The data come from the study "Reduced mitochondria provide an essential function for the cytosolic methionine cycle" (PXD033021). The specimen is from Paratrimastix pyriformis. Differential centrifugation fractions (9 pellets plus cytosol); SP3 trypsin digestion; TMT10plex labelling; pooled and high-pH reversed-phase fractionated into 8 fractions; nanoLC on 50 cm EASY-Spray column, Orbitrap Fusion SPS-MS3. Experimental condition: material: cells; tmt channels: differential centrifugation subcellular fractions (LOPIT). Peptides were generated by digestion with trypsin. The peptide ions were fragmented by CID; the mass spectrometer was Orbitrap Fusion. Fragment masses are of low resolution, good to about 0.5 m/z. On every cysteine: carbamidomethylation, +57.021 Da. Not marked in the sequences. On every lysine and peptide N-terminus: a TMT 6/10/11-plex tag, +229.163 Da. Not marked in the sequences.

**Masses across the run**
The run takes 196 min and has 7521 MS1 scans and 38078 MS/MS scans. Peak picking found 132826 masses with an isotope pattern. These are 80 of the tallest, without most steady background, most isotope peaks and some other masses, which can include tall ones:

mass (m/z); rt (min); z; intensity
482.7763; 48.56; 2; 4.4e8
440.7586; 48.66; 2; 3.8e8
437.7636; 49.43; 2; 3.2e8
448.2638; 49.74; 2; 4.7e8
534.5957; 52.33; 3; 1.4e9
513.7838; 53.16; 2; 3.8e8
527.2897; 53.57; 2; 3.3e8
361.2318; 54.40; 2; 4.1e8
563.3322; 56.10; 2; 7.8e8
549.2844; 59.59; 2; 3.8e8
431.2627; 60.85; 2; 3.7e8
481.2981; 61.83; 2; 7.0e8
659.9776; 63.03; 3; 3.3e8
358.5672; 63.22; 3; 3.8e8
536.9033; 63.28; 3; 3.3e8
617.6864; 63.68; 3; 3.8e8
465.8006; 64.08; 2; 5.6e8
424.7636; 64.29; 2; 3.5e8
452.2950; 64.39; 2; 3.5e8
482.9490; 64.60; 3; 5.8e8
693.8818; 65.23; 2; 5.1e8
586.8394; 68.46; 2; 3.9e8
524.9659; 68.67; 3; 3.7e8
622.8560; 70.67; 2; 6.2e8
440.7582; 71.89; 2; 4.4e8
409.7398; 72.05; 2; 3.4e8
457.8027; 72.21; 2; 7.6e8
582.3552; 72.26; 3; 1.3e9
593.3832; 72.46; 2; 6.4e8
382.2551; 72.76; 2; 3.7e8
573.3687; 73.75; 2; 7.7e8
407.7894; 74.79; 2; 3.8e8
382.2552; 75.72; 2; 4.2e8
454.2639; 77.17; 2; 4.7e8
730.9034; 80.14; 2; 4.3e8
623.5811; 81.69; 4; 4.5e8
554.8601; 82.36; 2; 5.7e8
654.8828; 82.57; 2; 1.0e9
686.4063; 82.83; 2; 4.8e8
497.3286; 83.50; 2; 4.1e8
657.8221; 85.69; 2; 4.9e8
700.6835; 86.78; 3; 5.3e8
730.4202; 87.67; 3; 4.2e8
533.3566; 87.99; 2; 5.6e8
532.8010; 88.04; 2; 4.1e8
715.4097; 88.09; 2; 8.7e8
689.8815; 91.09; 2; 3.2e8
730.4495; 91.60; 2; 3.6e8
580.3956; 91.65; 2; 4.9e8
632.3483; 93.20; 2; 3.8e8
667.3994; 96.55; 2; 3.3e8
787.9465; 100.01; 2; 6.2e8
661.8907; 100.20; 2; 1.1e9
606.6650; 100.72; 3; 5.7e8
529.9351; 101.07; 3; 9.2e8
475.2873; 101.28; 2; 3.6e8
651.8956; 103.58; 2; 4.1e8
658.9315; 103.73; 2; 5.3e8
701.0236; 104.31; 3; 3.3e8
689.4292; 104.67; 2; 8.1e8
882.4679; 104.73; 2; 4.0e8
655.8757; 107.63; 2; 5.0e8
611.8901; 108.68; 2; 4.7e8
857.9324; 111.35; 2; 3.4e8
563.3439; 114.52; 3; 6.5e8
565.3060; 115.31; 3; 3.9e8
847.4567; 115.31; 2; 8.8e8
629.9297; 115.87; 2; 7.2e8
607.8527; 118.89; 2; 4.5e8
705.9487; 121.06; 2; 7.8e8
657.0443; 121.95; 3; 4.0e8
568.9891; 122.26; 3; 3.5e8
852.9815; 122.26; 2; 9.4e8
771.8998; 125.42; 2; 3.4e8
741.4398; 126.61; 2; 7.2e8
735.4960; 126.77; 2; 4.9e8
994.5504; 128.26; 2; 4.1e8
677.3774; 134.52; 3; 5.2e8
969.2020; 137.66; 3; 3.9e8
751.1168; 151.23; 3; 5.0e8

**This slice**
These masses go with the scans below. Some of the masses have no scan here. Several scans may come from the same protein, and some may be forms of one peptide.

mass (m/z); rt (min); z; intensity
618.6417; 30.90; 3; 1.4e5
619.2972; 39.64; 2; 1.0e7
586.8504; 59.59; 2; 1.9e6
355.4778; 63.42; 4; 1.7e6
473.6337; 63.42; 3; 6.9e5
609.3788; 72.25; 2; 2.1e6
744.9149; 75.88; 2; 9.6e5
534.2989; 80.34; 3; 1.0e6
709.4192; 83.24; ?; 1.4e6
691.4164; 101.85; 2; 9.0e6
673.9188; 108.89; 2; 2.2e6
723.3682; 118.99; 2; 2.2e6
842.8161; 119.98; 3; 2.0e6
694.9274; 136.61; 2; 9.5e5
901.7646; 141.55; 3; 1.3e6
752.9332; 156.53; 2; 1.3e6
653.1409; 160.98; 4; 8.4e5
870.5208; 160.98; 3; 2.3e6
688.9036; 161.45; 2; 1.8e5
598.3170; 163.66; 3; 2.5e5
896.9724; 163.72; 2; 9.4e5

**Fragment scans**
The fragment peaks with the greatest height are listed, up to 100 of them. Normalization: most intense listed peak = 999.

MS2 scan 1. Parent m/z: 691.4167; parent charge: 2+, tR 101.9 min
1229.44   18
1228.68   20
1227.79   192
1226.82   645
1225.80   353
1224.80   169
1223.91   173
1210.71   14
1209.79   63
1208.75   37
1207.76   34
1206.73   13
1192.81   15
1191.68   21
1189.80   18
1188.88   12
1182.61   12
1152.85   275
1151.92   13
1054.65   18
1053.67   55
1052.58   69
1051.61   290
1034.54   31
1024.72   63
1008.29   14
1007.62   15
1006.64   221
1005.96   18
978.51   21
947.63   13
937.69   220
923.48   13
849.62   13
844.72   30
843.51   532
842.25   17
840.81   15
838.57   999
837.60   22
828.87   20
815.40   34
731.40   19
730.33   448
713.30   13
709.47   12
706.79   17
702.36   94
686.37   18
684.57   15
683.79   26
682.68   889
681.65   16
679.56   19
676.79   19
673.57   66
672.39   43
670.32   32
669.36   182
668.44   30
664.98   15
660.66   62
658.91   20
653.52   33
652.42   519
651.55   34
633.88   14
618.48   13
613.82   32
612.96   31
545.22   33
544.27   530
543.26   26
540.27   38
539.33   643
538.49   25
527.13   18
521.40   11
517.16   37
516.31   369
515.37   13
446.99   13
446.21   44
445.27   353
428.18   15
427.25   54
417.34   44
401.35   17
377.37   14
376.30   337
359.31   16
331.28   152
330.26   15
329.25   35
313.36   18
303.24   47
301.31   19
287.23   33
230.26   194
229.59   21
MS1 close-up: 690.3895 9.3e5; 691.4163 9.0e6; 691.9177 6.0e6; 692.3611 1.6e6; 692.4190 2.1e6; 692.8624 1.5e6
Best candidate: TNVWLYK
Certainty: 0.99
From: Selenide (PAPYR_6069, A0ABQ8UND8)
Explained peaks: 303.24 [a1], 331.28 [b1], 376.30 [y1], 377.37 [y1+i], 417.34 [a2], 427.25 [b2-H2O], 445.27 [b2], 446.21 [b2+i], 516.31 [a3], 539.33 [y2], 540.27 [y2+i], 544.27 [b3], 545.22 [b3+i], 652.42 [y3], 653.52 [y3+i], 682.68 [precursor-H2O^2], 702.36 [a4], 730.33 [b4], 731.40 [b4+i], 838.57 [y4], 843.51 [b5], 937.69 [y5], 1006.64 [b6], 1007.62 [b6+i], 1034.54 [y6-NH3], 1051.61 [y6], 1052.58 [y6+i]

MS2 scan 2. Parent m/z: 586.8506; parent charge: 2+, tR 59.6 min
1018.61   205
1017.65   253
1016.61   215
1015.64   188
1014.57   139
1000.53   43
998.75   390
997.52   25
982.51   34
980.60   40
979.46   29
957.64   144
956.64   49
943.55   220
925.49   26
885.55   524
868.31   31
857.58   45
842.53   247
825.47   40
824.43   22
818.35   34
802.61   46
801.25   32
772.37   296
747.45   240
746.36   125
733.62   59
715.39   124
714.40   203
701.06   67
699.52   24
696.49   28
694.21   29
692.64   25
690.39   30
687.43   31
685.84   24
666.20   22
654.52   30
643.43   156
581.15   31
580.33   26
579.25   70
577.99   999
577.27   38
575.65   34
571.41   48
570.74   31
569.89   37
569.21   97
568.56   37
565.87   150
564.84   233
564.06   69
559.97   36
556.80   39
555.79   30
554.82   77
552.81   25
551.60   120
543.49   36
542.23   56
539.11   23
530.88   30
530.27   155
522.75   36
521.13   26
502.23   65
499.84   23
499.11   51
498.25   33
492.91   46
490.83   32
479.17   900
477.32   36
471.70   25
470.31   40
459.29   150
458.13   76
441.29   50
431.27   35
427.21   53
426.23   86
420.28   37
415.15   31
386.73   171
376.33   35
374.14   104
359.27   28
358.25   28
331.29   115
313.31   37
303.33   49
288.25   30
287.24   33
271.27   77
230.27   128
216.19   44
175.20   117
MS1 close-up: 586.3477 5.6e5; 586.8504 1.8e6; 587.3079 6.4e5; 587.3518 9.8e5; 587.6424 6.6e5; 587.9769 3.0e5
Best candidate: TQAGQGLLR
Certainty: 0.95
From: Histone H3 methyltransferase complex and RNA cleavage factor II complex (PAPYR_3031, A0ABQ8UNM3)
Explained peaks: 175.20 [y1], 288.25 [y2], 303.33 [a1], 331.29 [b1], 431.27 [a2], 459.29 [b2], 502.23 [a3], 530.27 [b3], 577.99 [precursor-H2O^2], 643.43 [y6], 714.40 [y7], 772.37 [b6], 825.47 [y8-NH3], 842.53 [y8], 885.55 [b7], 980.60 [b8-H2O], 998.75 [b8]

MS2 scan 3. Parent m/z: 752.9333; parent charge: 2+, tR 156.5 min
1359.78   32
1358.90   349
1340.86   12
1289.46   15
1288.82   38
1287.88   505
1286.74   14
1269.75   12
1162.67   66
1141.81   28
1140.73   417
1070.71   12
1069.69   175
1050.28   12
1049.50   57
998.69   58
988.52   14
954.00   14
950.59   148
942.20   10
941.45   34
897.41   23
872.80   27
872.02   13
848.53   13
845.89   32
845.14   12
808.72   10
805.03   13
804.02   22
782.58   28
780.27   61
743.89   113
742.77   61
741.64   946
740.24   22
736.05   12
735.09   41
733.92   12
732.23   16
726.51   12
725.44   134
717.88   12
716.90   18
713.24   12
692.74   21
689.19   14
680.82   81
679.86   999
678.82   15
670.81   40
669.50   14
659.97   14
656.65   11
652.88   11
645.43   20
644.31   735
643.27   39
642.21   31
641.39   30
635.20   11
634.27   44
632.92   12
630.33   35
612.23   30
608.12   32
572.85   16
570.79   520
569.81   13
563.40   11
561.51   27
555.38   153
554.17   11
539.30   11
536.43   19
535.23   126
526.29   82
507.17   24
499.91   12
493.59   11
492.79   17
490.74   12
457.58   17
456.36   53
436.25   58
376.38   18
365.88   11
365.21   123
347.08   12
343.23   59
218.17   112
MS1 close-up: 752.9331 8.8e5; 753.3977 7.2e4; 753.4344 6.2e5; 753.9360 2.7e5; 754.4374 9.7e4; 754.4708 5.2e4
Best candidate: ILVGLGDTAAFAQ
Certainty: 0.99
From: Selenide (PAPYR_6069, A0ABQ8UND8)
Explained peaks: 218.17 [y2], 343.23 [b1], 365.21 [y3], 436.25 [y4], 456.36 [b2], 507.17 [y5], 555.38 [b3], 725.44 [b5], 726.51 [b5+i], 743.89 [precursor-H2O^2], 780.27 [y8], 782.58 [b6], 950.59 [y10], 998.69 [b8], 1049.50 [y11], 1069.69 [b9], 1070.71 [b9+i], 1140.73 [b10], 1141.81 [b10+i], 1162.67 [y12], 1287.88 [b11], 1288.82 [b11+i], 1358.90 [b12], 1359.78 [b12+i]

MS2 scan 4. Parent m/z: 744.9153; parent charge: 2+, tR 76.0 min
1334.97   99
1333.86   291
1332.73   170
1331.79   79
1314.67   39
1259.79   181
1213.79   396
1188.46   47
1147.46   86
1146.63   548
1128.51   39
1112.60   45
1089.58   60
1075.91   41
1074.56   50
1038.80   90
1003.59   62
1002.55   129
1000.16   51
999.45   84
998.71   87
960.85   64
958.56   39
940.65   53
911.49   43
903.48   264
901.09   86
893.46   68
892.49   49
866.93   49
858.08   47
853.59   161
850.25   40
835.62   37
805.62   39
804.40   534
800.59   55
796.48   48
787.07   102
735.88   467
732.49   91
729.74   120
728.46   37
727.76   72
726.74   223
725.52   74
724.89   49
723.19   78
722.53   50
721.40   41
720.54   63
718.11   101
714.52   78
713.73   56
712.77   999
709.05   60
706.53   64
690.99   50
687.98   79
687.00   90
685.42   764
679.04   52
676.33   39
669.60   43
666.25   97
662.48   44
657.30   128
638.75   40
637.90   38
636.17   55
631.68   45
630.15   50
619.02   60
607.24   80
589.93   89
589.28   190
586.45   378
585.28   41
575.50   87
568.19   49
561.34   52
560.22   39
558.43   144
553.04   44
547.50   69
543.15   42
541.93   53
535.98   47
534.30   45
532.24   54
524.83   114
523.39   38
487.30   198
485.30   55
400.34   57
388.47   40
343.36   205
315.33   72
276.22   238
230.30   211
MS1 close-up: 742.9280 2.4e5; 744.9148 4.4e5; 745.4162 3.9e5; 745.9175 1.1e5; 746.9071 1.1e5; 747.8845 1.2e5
Best candidate: IGSVVPASSGETR
Certainty: 0.99
From: Selenide (PAPYR_6069, A0ABQ8UND8)
Explained peaks: 276.22 [y2], 315.33 [a1], 343.36 [b1], 400.34 [b2], 487.30 [b3], 532.24 [y5-NH3], 558.43 [a4], 586.45 [b4], 685.42 [b5], 735.88 [precursor-H2O^2], 804.40 [y8], 835.62 [b7-H2O], 853.59 [b7], 903.48 [y9], 940.65 [b8], 1002.55 [y10], 1003.59 [y10+i], 1089.58 [y11], 1128.51 [y12-H2O], 1146.63 [y12], 1147.46 [y12+i], 1213.79 [b11], 1314.67 [b12]

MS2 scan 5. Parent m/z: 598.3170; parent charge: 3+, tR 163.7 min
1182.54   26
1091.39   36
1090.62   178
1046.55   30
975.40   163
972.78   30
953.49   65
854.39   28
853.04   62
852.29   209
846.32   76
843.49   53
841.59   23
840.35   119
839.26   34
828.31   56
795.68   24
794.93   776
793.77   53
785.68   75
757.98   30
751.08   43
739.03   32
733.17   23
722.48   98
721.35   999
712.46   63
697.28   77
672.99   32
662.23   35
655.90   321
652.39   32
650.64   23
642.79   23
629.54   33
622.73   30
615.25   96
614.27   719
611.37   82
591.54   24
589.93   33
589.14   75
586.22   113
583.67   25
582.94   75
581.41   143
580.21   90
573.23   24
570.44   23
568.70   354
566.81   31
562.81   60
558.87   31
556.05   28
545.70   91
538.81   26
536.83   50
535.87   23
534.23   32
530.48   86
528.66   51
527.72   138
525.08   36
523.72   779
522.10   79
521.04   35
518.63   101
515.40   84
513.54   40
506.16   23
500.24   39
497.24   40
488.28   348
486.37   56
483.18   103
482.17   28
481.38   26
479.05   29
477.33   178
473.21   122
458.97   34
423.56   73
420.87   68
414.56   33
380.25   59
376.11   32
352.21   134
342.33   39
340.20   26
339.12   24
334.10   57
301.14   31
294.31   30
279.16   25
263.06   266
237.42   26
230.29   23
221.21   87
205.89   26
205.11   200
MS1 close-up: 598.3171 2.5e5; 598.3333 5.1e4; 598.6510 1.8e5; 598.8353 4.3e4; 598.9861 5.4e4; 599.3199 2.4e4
Best candidate: ALTVPELTQQMFDA
Certainty: 0.99
From: Tubulin beta chain (PAPYR_744, A0ABQ8UUD6)
Explained peaks: 205.11 [y2], 301.14 [b1], 352.21 [y3], 477.33 [b7^2], 483.18 [y4], 515.40 [b3], 527.72 [b8^2], 611.37 [y5], 614.27 [b4], 615.25 [b4+i], 655.90 [b10^2], 721.35 [b11^2], 794.93 [b12^2], 840.35 [y7 or b6], 852.29 [b13^2], 1182.54 [b9]

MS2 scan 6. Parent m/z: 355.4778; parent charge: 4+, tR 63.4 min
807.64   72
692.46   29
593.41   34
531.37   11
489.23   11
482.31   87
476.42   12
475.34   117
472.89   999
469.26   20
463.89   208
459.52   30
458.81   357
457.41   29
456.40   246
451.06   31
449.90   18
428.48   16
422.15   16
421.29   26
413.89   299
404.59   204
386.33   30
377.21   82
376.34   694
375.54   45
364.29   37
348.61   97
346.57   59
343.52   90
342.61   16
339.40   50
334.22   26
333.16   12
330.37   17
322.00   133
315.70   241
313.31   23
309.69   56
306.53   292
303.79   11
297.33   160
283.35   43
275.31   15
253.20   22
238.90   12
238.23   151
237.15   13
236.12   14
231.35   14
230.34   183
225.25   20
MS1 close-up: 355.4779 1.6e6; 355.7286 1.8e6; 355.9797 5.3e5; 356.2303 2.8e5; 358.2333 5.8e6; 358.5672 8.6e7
Best candidate: LIHVDHVK
Certainty: 0.99
From: RNA-binding motif protein (PAPYR_2334, A0ABQ8UWZ7)
Explained peaks: 238.23 [y2^2], 297.33 [b3^2], 315.70 [b6^3], 322.00 [y6^3], 343.52 [b1], 348.61 [b7^3], 364.29 [y4^2], 376.34 [y1], 377.21 [y1+i], 404.59 [b5^2], 413.89 [y5^2], 456.40 [b2], 463.89 [b6-H2O^2], 472.89 [b6^2], 475.34 [y2], 476.42 [y2+i], 482.31 [y6^2], 593.41 [b3], 692.46 [b4], 807.64 [b5]

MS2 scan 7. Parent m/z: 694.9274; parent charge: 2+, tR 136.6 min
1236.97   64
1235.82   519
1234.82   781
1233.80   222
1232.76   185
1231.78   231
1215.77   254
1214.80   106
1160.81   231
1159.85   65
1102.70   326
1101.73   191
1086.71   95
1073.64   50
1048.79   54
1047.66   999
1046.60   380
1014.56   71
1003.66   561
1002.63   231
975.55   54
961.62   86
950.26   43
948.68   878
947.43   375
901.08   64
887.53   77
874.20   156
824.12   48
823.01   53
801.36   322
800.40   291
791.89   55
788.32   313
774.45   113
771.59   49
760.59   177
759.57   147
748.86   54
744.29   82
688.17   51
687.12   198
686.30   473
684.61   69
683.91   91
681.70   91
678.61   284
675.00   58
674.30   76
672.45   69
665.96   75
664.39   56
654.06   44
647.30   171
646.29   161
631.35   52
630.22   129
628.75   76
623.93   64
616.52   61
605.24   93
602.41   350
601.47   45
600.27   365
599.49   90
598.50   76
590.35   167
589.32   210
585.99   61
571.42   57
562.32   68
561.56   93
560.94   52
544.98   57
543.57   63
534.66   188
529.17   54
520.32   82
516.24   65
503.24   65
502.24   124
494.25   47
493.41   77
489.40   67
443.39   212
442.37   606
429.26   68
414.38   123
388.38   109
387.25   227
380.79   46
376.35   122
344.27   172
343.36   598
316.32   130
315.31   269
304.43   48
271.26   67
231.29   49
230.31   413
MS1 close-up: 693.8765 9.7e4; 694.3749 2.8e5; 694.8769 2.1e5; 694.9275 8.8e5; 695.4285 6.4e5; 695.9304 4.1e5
Best candidate: LVFGLNEVLR
Certainty: 0.99
From: Selenocysteine insertion sequence-binding protein 2 (PAPYR_5809, A0ABQ8UJ15)
Explained peaks: 271.26 [y2-NH3], 315.31 [a1], 343.36 [b1], 387.25 [y3], 414.38 [a2], 442.37 [b2], 443.39 [b2+i], 516.24 [y4], 571.42 [b3-H2O], 589.32 [b3], 630.22 [y5], 631.35 [y5+i], 646.29 [b4], 686.30 [precursor-H2O^2], 759.57 [b5], 800.40 [y7], 947.43 [y8], 1002.63 [b7], 1046.60 [y9], 1073.64 [a8], 1101.73 [b8], 1214.80 [b9]

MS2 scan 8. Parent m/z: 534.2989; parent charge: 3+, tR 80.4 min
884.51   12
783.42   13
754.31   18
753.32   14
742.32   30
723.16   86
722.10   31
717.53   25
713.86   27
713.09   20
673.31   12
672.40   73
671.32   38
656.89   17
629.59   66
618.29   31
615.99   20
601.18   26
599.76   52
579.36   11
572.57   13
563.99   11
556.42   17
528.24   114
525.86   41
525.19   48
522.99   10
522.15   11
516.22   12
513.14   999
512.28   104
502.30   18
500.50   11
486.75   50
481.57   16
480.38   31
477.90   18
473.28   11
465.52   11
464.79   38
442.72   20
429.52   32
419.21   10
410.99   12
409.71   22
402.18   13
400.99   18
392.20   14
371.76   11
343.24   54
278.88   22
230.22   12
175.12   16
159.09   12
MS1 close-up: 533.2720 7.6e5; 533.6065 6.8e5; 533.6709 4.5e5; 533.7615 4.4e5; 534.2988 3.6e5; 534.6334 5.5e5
Best candidate: FGLAVTGM[+15.9949]VHPAR
Certainty: 0.90
From: Selenide (PAPYR_6069, A0ABQ8UND8)
Explained peaks: 343.24 [y3], 409.71 [b6^2], 429.52 [b7-H2O^2], 480.38 [y4], 512.28 [b8^2], 618.29 [b4], 713.86 [b12^2], 717.53 [b5]

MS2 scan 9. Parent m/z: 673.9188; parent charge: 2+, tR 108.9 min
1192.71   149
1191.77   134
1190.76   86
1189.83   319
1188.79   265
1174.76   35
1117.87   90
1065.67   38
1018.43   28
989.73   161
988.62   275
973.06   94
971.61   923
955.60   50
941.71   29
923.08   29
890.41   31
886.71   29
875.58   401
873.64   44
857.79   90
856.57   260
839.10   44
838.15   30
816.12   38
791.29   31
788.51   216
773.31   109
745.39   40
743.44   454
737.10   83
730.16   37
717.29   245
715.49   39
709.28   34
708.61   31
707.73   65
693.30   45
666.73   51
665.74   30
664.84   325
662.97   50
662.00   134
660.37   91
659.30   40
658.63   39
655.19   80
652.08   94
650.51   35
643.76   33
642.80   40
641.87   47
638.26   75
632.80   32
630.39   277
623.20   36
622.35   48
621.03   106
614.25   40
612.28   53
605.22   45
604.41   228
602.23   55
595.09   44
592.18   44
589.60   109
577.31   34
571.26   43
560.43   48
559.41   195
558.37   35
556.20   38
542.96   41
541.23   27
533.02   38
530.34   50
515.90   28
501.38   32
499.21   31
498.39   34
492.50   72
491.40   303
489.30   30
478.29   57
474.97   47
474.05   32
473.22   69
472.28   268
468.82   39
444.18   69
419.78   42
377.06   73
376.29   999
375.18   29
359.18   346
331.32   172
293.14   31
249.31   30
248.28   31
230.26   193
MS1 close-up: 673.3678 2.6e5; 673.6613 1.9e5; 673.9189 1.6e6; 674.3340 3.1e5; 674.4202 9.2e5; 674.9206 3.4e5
Best candidate: ELSALIDK
Certainty: 0.99
From: Uncharacterized protein (PAPYR_4412, A0ABQ8UPM6)
Explained peaks: 331.32 [a1], 359.18 [b1], 376.29 [y1], 472.28 [b2], 491.40 [y2], 492.50 [y2+i], 559.41 [b3], 560.43 [b3+i], 604.41 [y3], 605.22 [y3+i], 612.28 [b4-H2O], 630.39 [b4], 664.84 [precursor-H2O^2], 715.49 [a5], 743.44 [b5], 788.51 [y5], 856.57 [b6], 875.58 [y6], 971.61 [b7], 988.62 [y7], 989.73 [y7+i]

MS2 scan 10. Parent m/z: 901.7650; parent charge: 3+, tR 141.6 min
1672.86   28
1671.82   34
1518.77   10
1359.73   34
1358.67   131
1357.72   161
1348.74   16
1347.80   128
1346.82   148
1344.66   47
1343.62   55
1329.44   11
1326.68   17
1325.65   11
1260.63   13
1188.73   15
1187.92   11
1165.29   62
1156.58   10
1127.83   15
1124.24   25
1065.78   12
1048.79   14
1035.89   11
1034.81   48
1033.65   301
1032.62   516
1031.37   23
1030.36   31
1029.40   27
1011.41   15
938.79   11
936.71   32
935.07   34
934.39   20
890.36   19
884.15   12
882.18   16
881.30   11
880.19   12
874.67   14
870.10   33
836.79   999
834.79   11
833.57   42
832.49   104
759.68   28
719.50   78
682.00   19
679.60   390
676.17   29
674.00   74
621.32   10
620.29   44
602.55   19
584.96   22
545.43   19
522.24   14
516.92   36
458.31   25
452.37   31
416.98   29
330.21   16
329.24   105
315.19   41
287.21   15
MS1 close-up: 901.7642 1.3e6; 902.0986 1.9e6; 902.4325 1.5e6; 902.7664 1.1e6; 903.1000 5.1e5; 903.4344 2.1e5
Best candidate: GFADVLAEPGCPPDLVCMSEPGR
Certainty: 0.99
From: ornithine decarboxylase (PAPYR_4809, A0ABQ8UNI4)
Explained peaks: 329.24 [y3], 452.37 [b7^2], 458.31 [y4], 516.92 [b8^2], 620.29 [b4], 621.32 [b4+i], 674.00 [b11^2], 679.60 [y12^2], 719.50 [b5], 759.68 [y13^2], 832.49 [b6], 833.57 [b6+i], 836.79 [y15^2], 936.71 [y17^2], 1032.62 [b8], 1033.65 [b8+i], 1260.63 [y11], 1346.82 [b11], 1347.80 [b11+i], 1357.72 [y12], 1358.67 [y12+i], 1671.82 [y15], 1672.86 [y15+i]

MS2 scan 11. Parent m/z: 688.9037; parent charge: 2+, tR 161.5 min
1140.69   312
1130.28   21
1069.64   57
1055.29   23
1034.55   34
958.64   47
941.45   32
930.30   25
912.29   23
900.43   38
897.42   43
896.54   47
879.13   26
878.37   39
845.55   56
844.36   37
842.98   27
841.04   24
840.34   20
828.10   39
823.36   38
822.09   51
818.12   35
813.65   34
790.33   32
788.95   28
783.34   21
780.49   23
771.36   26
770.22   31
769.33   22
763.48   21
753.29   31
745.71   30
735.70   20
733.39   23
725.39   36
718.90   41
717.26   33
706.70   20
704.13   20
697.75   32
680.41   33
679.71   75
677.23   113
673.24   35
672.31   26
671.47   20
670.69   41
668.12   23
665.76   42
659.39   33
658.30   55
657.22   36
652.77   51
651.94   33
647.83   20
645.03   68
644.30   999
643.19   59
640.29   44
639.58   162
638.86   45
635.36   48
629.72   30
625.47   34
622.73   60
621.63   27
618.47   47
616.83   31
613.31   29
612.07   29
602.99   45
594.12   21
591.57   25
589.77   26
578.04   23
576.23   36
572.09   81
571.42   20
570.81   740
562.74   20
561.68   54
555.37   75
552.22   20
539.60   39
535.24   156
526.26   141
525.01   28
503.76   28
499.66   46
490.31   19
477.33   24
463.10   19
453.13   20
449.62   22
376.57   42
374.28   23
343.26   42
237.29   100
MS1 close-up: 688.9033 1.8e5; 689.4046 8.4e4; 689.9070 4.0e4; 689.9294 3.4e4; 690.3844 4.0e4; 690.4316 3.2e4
Compared with scan 3, the neutral mass is about 128.06 Da lighter. Recurring here: scan 3's b1, b3, b5, b9 and b10. Moved by the same mass: scan 3's y3 to 237.29 (y2 here), y12 to 1034.55 (y11 here).
Best candidate: ILVGLGDTAAFA
Certainty: 0.80
From: Selenide (PAPYR_6069, A0ABQ8UND8), if the peptide is right
Explained peaks: 237.29 [y2], 343.26 [b1], 555.37 [b3], 725.39 [b5], 1034.55 [y11], 1069.64 [b9], 1140.69 [b10]

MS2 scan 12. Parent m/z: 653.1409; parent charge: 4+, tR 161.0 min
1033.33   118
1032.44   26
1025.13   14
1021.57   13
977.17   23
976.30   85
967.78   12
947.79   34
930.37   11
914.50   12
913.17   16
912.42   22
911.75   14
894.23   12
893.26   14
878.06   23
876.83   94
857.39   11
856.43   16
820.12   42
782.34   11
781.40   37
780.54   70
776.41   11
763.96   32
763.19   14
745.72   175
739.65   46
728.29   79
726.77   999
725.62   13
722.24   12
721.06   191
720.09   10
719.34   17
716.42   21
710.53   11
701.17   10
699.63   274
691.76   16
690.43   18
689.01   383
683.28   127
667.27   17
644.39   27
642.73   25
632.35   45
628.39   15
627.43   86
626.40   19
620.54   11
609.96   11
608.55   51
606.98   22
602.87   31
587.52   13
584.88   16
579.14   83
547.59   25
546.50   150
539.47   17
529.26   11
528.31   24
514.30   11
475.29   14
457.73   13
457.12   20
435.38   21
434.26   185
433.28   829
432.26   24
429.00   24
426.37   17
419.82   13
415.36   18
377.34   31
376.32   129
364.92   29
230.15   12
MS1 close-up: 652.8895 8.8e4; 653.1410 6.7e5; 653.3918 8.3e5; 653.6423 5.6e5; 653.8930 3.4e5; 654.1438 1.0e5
Best candidate: NAIVTQGNEQLGAILAAGILGK
Certainty: 0.99
From: Selenide (PAPYR_6069, A0ABQ8UND8)
Explained peaks: 376.32 [y1], 377.34 [y1+i], 433.28 [y2], 434.26 [y2+i], 528.31 [b3], 529.26 [b3+i], 546.50 [y3], 547.59 [y3+i], 606.98 [y11^2], 627.43 [b4], 628.39 [b4+i], 699.63 [b11^2], 716.42 [y5], 820.12 [b14^2], 876.83 [b15^2], 947.79 [b17^2], 976.30 [b18^2]

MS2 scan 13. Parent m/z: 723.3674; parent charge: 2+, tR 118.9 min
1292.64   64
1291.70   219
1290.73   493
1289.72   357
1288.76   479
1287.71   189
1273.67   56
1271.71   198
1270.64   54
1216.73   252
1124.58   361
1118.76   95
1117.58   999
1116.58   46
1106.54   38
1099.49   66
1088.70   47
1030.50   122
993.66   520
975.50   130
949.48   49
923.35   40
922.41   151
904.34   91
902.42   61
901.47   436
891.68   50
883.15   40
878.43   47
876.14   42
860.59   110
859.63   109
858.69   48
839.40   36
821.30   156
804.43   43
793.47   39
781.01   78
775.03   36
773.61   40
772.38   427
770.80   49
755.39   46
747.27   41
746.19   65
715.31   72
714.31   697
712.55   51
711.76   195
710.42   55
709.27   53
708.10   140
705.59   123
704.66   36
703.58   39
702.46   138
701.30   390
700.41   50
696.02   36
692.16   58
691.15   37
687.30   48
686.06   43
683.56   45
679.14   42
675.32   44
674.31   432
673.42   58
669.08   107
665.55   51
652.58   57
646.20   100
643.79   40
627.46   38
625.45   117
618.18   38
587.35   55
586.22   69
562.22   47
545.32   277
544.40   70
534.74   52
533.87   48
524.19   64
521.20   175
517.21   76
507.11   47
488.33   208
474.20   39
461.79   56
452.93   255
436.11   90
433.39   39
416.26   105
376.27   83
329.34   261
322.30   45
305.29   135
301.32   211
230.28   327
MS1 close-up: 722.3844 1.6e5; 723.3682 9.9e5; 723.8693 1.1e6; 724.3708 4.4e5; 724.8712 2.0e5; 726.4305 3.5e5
Best candidate: VSEQ[+0.9840]FTAMFR
Certainty: 0.99
From: Tubulin beta chain (PAPYR_744, A0ABQ8UUD6)
Explained peaks: 301.32 [a1], 322.30 [y2], 329.34 [b1], 416.26 [b2], 436.11 [y3-NH3], 517.21 [a3], 524.19 [y4], 545.32 [b3], 625.45 [y5], 674.31 [b4], 675.32 [b4+i], 714.31 [precursor-H2O^2], 755.39 [y6-NH3], 772.38 [y6], 804.43 [b5-NH3], 821.30 [b5], 901.47 [y7], 902.42 [y7+i], 904.34 [b6-H2O], 922.41 [b6], 923.35 [b6+i], 975.50 [b7-H2O], 993.66 [b7], 1030.50 [y8], 1099.49 [y9-H2O], 1106.54 [b8-H2O], 1117.58 [y9], 1118.76 [y9+i], 1124.58 [b8], 1271.71 [b9]

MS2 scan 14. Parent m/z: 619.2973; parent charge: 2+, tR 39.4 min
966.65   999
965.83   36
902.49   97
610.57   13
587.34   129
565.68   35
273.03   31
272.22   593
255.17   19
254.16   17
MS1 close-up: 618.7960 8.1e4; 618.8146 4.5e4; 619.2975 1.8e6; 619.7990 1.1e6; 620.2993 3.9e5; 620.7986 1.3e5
Best candidate: NMM[+15.9949]AASDPR
Certainty: 0.50
Could also be: NM[+15.9949]MAASDPR [0.40]
From: Tubulin beta chain (PAPYR_744, A0ABQ8UUD6)
Explained peaks for the leading candidate: 254.16 [y2-H2O], 255.17 [y2-NH3], 272.22 [y2], 966.65 [b7]

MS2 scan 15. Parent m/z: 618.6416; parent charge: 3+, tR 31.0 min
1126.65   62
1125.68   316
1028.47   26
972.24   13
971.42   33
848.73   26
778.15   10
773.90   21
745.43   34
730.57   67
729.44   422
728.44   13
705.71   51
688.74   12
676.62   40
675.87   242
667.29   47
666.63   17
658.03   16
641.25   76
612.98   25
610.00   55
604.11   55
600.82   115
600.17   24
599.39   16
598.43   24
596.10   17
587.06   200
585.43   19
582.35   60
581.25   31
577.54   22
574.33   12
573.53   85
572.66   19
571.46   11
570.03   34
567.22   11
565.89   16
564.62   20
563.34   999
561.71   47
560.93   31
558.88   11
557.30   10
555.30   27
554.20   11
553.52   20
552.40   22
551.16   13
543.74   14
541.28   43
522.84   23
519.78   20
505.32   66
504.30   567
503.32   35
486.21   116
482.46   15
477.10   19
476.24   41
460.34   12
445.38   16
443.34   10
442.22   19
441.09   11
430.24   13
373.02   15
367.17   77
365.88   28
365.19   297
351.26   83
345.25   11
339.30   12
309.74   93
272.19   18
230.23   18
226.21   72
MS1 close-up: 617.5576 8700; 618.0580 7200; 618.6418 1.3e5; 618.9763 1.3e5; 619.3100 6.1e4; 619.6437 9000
Best candidate: HHPQPGPEGDEATPR
Certainty: 0.99
From: Ubiquitin-like domain-containing protein (PAPYR_302, A0ABQ8UX59)
Explained peaks: 367.17 [b1], 476.24 [a2], 486.21 [y9^2 or b2-H2O], 504.30 [b2], 505.32 [b2+i], 563.34 [y11^2], 573.53 [y5], 574.33 [y5+i], 641.25 [b10^2], 675.87 [y13^2], 729.44 [b4], 730.57 [b4+i], 745.43 [y7], 971.42 [y9], 972.24 [y9+i], 1028.47 [y10], 1125.68 [y11], 1126.65 [y11+i]

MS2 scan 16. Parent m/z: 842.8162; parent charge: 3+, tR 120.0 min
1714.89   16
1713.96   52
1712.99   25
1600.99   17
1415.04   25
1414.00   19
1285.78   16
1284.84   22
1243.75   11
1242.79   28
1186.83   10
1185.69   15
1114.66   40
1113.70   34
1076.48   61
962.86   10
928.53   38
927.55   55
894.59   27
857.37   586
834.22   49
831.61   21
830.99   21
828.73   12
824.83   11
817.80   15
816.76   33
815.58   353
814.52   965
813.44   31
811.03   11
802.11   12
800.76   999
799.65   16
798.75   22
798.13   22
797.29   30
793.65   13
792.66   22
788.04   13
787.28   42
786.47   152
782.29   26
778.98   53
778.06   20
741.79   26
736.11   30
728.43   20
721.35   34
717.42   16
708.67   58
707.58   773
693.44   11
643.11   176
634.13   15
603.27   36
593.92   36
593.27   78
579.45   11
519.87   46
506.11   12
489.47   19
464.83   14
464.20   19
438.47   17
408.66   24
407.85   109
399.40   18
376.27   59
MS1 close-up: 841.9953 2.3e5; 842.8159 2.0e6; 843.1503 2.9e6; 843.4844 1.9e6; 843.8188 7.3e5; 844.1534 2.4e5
Best candidate: KNSSYFVEWIPNNIK
Certainty: 0.99
From: Tubulin beta chain (PAPYR_744, A0ABQ8UUD6)
Explained peaks: 376.27 [y1], 407.85 [y5^2], 519.87 [b5^2], 593.27 [b6^2], 603.27 [y3], 643.11 [b7^2], 707.58 [b8^2], 736.11 [y10-H2O^2], 800.76 [b9^2], 814.52 [y5], 815.58 [y5+i], 857.37 [b10^2], 927.55 [y6], 928.53 [y6+i], 1113.70 [y7], 1185.69 [b6], 1186.83 [b6+i], 1242.79 [y8], 1243.75 [y8+i], 1284.84 [b7], 1285.78 [b7+i], 1712.99 [b10]

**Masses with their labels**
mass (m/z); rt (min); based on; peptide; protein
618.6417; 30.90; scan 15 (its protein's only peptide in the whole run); HHPQPGPEGDEATPR; Ubiquitin-like domain-containing protein (A0ABQ8UX59) (rests on one peptide)
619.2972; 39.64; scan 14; NMM[+15.9949]AASDPR (site uncertain); Tubulin beta chain (A0ABQ8UUD6)
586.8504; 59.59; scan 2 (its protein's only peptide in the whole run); TQAGQGLLR; Histone H3 methyltransferase complex and RNA cleavage factor II complex (A0ABQ8UNM3) (rests on one peptide)
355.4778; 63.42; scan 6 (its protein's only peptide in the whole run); LIHVDHVK; RNA-binding motif protein (A0ABQ8UWZ7) (rests on one peptide)
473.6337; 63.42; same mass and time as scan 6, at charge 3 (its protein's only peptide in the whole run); LIHVDHVK; RNA-binding motif protein (A0ABQ8UWZ7) (rests on one peptide)
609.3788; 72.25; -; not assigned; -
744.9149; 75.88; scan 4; IGSVVPASSGETR; Selenide (A0ABQ8UND8)
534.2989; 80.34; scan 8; FGLAVTGM[+15.9949]VHPAR; Selenide (A0ABQ8UND8)
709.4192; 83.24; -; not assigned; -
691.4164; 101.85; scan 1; TNVWLYK; Selenide (A0ABQ8UND8)
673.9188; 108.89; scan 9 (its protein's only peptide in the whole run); ELSALIDK; Uncharacterized protein (A0ABQ8UPM6) (rests on one peptide)
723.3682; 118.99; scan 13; VSEQ[+0.9840]FTAMFR; Tubulin beta chain (A0ABQ8UUD6)
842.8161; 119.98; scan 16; KNSSYFVEWIPNNIK; Tubulin beta chain (A0ABQ8UUD6)
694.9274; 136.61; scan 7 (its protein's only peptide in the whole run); LVFGLNEVLR; Selenocysteine insertion sequence-binding protein 2 (A0ABQ8UJ15) (rests on one peptide)
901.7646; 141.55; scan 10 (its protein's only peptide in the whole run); GFADVLAEPGCPPDLVCMSEPGR; ornithine decarboxylase (A0ABQ8UNI4) (rests on one peptide)
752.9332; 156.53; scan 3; ILVGLGDTAAFAQ; Selenide (A0ABQ8UND8)
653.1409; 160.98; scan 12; NAIVTQGNEQLGAILAAGILGK; Selenide (A0ABQ8UND8)
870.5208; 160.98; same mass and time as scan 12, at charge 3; NAIVTQGNEQLGAILAAGILGK; Selenide (A0ABQ8UND8)
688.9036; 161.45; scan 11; ILVGLGDTAAFA (uncertain); Selenide (A0ABQ8UND8), if the peptide is right
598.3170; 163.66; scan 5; ALTVPELTQQMFDA; Tubulin beta chain (A0ABQ8UUD6)
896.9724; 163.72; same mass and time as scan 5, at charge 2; ALTVPELTQQMFDA; Tubulin beta chain (A0ABQ8UUD6)

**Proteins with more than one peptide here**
- Scans 1, 3, 4, 8 and 12: 5 peptides of Selenide (PAPYR_6069, A0ABQ8UND8). These scans cover residues 185-197, 420-445 and 469-497 of its 580 residues. Scan 11 may belong here too.
- Scans 5, 13, 14 and 16: 4 peptides of Tubulin beta chain (PAPYR_744, A0ABQ8UUD6). These scans cover residues 283-296, 298-306, 336-350 and 381-390 of its 452 residues.